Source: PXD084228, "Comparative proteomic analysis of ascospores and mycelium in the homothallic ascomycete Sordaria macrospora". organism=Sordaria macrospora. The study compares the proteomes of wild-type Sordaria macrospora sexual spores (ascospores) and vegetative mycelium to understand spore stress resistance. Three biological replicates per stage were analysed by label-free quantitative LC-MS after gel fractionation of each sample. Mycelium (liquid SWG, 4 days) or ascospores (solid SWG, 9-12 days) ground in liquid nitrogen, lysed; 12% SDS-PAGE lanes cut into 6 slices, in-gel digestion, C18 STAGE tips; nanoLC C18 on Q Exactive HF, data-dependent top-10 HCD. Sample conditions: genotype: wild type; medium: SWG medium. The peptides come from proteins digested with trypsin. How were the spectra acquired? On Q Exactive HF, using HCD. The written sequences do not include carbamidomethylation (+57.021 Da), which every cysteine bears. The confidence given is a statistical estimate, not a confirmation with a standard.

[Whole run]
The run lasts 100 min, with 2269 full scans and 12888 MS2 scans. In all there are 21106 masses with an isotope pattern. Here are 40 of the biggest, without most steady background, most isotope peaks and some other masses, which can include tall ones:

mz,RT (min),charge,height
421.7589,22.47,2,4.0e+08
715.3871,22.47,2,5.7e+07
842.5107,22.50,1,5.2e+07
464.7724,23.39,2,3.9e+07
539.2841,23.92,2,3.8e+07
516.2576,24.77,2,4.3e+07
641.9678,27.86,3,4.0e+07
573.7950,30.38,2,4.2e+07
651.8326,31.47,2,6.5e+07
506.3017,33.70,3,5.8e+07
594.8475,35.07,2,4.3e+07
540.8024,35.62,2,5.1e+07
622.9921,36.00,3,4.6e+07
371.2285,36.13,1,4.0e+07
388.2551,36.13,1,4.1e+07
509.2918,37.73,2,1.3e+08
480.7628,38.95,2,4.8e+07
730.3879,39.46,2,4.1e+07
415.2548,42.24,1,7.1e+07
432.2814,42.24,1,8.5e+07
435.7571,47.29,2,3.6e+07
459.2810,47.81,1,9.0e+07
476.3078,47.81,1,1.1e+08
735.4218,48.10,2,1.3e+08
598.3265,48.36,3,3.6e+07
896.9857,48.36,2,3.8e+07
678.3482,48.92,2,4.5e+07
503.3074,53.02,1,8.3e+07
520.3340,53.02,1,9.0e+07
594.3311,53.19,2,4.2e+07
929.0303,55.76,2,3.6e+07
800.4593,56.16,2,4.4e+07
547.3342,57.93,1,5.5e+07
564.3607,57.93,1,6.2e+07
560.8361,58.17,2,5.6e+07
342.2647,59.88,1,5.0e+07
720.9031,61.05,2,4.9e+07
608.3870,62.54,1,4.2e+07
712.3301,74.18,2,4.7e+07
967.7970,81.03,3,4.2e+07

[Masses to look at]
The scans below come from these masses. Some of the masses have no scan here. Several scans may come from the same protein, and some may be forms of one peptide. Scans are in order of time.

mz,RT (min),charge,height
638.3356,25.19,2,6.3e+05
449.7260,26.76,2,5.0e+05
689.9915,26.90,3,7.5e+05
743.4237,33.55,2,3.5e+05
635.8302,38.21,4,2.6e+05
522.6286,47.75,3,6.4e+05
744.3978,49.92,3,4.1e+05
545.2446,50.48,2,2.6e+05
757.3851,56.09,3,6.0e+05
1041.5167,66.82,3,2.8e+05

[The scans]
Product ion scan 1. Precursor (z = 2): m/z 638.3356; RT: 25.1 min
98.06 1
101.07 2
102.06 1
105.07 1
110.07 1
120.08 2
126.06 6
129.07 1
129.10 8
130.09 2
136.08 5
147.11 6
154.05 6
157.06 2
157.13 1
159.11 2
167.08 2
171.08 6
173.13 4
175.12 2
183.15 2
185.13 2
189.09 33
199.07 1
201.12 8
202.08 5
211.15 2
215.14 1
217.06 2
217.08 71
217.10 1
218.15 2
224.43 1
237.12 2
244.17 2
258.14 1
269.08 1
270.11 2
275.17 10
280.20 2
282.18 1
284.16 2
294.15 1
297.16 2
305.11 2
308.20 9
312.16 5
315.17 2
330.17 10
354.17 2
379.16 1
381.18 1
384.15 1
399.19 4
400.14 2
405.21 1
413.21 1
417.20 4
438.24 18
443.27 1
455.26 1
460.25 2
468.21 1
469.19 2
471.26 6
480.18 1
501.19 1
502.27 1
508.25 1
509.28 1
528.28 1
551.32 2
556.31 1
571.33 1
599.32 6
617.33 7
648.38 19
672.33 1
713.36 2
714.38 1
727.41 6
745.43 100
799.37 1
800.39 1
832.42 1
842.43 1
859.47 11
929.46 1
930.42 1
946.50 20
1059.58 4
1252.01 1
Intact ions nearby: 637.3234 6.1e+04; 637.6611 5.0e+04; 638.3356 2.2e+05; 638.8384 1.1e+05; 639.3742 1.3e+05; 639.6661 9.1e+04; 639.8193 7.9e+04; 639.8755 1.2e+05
Interpreted peaks: GA-CO internal 101.07, imm(E) 102.06, GA internal 129.07, y1-H2O 129.10, y1-NH3 130.09, imm(Y) 136.08, y1 147.11, PI-CO internal 183.15, a2 189.09, b2-H2O 199.07, y2-NH3 201.12, SN internal 202.08, PI internal 211.15, b2 217.08, y2 218.15, y3-NH3 258.14, y3 275.17, ISN-H2O internal 297.16, PPI internal 308.20, b3-H2O 312.16, ISN internal 315.17, b3 330.17, b4-H2O 399.19, IYGA internal 405.21, b4 417.20, y4 438.24, PPIY internal 471.26, PIYGA internal 502.27, PPIYG internal 528.28, y5 551.32, PPIYGA internal 599.32, y6 648.38, y7 745.43, y8-NH3 842.43, y8 859.47, y9-NH3 929.46, y9 946.50, y10 1059.58
Best hit: SEISNPPIYGAK
Confidence: 99%
Other contenders: none

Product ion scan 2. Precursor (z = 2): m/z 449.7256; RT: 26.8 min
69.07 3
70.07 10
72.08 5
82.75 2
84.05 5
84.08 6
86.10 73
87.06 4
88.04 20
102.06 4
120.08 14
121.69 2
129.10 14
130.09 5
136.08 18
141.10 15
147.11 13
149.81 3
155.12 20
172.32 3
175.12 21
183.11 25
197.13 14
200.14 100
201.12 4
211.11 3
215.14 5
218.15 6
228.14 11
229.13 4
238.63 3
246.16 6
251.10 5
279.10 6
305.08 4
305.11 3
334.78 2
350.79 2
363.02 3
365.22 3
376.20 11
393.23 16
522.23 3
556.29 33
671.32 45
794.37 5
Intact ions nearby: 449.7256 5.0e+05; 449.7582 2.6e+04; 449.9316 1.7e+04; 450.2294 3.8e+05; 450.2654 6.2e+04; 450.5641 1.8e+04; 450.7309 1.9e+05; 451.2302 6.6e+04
Interpreted peaks: imm(L/I) 86.10, a1 87.06, imm(D) 88.04, imm(F) 120.08, imm(Y) 136.08, y1 175.12, a2 200.14, b2-NH3 211.11, b2 228.14, y2-NH3 229.13, y2 246.16, DY-CO internal 251.10, DY internal 279.10, y3-NH3 376.20, y3 393.23, y4 556.29, y5 671.32
Best hit: NIDYFAR
Confidence: 99%
Other contenders: none

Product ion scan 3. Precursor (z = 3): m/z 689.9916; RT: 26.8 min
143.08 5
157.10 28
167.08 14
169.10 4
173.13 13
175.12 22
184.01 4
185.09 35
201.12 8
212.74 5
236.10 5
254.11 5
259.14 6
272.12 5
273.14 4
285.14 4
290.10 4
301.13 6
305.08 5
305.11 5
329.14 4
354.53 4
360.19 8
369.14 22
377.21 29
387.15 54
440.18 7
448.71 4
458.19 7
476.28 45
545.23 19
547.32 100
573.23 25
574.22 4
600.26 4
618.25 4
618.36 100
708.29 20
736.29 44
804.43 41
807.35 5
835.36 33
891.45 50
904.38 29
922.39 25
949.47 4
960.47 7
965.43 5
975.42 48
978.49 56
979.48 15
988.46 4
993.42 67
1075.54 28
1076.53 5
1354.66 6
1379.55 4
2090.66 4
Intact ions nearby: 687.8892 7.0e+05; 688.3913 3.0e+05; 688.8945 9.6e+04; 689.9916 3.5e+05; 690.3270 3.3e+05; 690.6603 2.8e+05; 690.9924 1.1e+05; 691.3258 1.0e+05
Interpreted peaks: AA internal 143.08, PS-CO internal 157.10, PS-H2O internal 167.08, AP internal 169.10, VT-CO internal 173.13, y1 175.12, PS internal 185.09, VT internal 201.12, PSS-H2O internal 254.11, y2-NH3 259.14, PSS internal 272.12, HY-CO internal 273.14, FH internal 285.14, SSD internal 290.10, HY internal 301.13, y3-NH3 360.19, y3 377.21, PSSD internal 387.15, PSSDA internal 458.19, y4 476.28, y5 547.32, b5 573.23, y6 618.36, b6 736.29, y8 804.43, b7 835.36, y9 891.45, b8-H2O 904.38, b8 922.39, y10-H2O 960.47, a9 965.43, b9-H2O 975.42, y10 978.49, b9 993.42, y11 1075.54, b13 1379.55
Best hit: AGCFHYVSAPSSDAAAVTTR
Confidence: 99%
Other contenders: none

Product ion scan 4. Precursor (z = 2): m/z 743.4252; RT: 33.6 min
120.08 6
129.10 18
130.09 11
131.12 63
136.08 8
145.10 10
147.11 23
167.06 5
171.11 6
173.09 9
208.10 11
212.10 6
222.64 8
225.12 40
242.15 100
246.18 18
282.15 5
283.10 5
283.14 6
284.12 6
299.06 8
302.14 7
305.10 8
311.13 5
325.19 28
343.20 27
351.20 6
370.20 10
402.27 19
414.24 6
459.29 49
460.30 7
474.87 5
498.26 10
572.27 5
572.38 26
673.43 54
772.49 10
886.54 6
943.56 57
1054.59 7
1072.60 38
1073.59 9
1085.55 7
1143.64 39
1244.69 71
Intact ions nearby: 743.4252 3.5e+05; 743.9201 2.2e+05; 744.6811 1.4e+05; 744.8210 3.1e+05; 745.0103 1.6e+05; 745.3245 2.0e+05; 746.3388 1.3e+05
Interpreted peaks: y1-H2O 129.10, y1-NH3 130.09, TA-CO internal 145.10, y1 147.11, IG internal 171.11, TA internal 173.09, b2-NH3 225.12, b2 242.15, y2 246.18, TAE-H2O internal 284.12, TAE internal 302.14, b3-H2O 325.19, b3 343.20, y4 402.27, b4 414.24, y5 459.29, y6 572.38, y7 673.43, y8 772.49, y9 886.54, y10 943.56, y11-H2O 1054.59, y11 1072.60, y12 1143.64, y13 1244.69
Best hit: LQTAEGNVTIGGVVK
Confidence: 90%
Other contenders: none

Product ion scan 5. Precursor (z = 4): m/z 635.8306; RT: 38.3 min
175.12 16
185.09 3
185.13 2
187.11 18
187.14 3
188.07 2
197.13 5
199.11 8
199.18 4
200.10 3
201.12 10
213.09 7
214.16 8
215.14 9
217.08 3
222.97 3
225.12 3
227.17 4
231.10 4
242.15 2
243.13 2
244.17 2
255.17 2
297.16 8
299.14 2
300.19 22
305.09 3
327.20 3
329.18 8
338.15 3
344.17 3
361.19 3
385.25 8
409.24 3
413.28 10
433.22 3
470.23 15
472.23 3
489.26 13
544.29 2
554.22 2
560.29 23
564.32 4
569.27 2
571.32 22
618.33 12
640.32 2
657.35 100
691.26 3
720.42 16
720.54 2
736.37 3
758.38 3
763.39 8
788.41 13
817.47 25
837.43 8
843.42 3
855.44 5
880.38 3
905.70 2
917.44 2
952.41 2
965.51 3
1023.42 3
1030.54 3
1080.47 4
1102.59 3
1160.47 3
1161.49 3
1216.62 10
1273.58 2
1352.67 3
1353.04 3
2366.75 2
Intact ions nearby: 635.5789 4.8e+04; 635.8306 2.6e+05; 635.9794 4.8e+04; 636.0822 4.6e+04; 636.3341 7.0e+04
Interpreted peaks: y1 175.12, DP-CO internal 185.09, b2 187.11, PT internal 199.11, IL-CO internal 199.18, AQ internal 200.10, DP internal 213.09, IL internal 227.17, PAQ internal 297.16, b3 300.19, y5++ 329.18, y2-NH3 344.17, y2 361.19, b4 413.28, PTGVD internal 470.23, y3-NH3 472.23, y3 489.26, y4 560.29, y5-NH3 640.32, y5 657.35, b14++ 736.37, y6 758.38, y7-H2O 837.43, b16++ 843.42, y7 855.44, b9 965.51, b10 1102.59, b11 1216.62
Best hit: SVILLHACAHNPTGVDPTPAQWR
Confidence: 99%
Other contenders: none

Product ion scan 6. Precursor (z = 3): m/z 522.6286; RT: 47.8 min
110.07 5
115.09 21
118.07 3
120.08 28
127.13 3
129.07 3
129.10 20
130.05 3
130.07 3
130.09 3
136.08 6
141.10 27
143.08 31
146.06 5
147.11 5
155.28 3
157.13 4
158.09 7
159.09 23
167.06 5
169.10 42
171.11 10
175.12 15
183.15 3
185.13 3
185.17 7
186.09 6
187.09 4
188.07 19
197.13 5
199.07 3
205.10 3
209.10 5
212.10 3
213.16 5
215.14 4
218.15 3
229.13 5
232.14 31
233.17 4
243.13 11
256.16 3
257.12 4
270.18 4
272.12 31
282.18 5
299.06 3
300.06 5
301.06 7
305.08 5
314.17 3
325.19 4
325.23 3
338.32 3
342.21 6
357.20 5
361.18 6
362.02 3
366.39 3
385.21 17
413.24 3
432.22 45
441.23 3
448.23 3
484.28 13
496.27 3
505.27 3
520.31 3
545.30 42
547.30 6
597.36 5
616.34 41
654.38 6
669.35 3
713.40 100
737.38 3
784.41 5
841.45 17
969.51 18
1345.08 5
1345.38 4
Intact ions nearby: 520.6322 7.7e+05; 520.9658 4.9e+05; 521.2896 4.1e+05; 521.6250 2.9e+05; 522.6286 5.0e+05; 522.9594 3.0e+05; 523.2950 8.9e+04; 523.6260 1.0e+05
Interpreted peaks: a2 115.09, GA internal 129.07, AP-CO internal 141.10, b2 143.08, AI-CO internal 157.13, y1-NH3 158.09, AP internal 169.10, LG internal 171.11, y1 175.12, AI internal 185.13, LV-CO internal 185.17, GAG internal 186.09, LV internal 213.16, EL-CO internal 215.14, y2 232.14, EL internal 243.13, AIA internal 256.16, GAGA internal 257.12, b3 272.12, PAI internal 282.18, AEL internal 314.17, y7++ 357.20, y3 361.18, b4 385.21, AELV internal 413.24, y4 432.22, y10-NH3++ 448.23, b5 484.28, y5 545.30, b6 597.36, y6 616.34, b7 654.38, y7 713.40, y9 841.45, y11 969.51
Best hit: AAELVLGAGAPAIAEGR
Confidence: 99%
Other contenders: none

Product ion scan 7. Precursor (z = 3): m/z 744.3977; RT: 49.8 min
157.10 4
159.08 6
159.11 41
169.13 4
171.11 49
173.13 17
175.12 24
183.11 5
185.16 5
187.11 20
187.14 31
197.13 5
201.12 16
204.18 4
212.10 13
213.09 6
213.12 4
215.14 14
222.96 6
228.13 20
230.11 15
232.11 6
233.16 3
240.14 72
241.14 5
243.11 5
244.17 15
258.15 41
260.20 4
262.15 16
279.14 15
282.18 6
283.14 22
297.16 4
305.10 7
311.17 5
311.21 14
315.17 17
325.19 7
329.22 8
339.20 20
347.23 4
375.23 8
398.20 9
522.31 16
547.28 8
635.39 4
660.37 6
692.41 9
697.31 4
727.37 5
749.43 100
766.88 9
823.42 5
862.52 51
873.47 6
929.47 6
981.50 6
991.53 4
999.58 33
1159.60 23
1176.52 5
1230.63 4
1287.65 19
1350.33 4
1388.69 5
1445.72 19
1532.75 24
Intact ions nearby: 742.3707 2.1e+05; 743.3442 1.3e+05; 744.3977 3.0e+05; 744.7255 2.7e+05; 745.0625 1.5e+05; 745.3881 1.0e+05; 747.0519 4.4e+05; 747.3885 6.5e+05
Interpreted peaks: AS internal 159.08, SV-CO internal 159.11, b2 171.11, IS-CO internal 173.13, y1 175.12, IS-H2O internal 183.11, SV internal 187.11, TI-CO internal 187.14, TI-H2O internal 197.13, IS internal 201.12, QT-H2O internal 212.10, TI internal 215.14, VQ internal 228.13, QT internal 230.11, b3-H2O 240.14, b3 258.15, y2 262.15, SVQ-H2O internal 297.16, SVQ internal 315.17, b4-H2O 339.20, y3 375.23, y4 522.31, y5 635.39, y6 692.41, y7 749.43, y15++ 766.88, y16++ 823.42, y8 862.52, y18-NH3++ 929.47, y9 999.58, y10 1159.60, y11 1230.63, y12 1287.65, y13 1388.69, y14 1445.72, y15 1532.75
Best hit: VASVQTISGTGACHLGGLFLSR
Confidence: 99%
Other contenders: none

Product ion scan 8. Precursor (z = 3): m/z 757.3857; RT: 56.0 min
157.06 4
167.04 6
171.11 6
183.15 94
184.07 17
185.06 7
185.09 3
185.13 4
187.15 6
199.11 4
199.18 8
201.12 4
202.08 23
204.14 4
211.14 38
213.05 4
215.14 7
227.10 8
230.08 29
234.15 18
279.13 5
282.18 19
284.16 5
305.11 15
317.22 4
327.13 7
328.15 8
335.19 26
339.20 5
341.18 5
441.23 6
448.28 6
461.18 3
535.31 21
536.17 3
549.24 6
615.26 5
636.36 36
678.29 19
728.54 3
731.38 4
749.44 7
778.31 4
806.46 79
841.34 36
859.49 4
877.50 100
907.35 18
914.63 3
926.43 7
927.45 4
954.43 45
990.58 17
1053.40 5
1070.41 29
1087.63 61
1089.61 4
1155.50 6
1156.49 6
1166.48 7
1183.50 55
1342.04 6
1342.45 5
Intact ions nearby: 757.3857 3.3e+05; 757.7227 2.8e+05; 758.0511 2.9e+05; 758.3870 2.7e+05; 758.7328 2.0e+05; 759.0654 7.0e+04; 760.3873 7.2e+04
Interpreted peaks: GL internal 171.11, LP-CO internal 183.15, IA internal 185.13, LT-CO internal 187.15, PE-CO internal 199.11, SL internal 201.12, a2 202.08, LP internal 211.14, b2-NH3 213.05, LT internal 215.14, PE internal 227.10, b2 230.08, y2 234.15, PIA internal 282.18, b3 327.13, y3 335.19, PIAG internal 339.20, y4 448.28, y5 535.31, PEANH internal 549.24, y6 636.36, PEANHE internal 678.29, y7 749.44, b7 778.31, y8 806.46, y9-H2O 859.49, y9 877.50, b8 907.35, y10 990.58, b9 1070.41, y11 1087.63, a10 1155.50, b10-NH3 1166.48, b10 1183.50
Best hit: NDPEANHEYLPIAGLTSLTSK
Confidence: 99%
Other contenders: none

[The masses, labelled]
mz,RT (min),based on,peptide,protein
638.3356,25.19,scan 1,SEISNPPIYGAK,Aspartate aminotransferase (A0A8S8ZXZ0)
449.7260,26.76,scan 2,NIDYFAR,Aspartate aminotransferase (A0A8S8ZXZ0)
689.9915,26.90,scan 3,AGCFHYVSAPSSDAAAVTTR,Aspartate aminotransferase (A0A8S8ZXZ0)
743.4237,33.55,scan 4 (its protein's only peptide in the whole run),LQTAEGNVTIGGVVK,Mitochondrial carnitine carrier (A0A8S9A0L0) (rests on one peptide)
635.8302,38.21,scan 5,SVILLHACAHNPTGVDPTPAQWR,Aspartate aminotransferase (A0A8S8ZXZ0)
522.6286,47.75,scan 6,AAELVLGAGAPAIAEGR,Aspartate aminotransferase (A0A8S8ZXZ0)
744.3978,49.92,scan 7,VASVQTISGTGACHLGGLFLSR,Aspartate aminotransferase (A0A8S8ZXZ0)
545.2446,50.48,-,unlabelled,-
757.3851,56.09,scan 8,NDPEANHEYLPIAGLTSLTSK,Aspartate aminotransferase (A0A8S8ZXZ0)
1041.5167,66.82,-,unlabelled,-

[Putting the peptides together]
- Scans 1, 2, 3, 5, 6, 7 and 8: 7 peptides of Aspartate aminotransferase (SMACR_01203, A0A8S8ZXZ0). These scans cover residues 126-185, 249-271, 332-351, 362-373 and 465-471 of its 483 residues.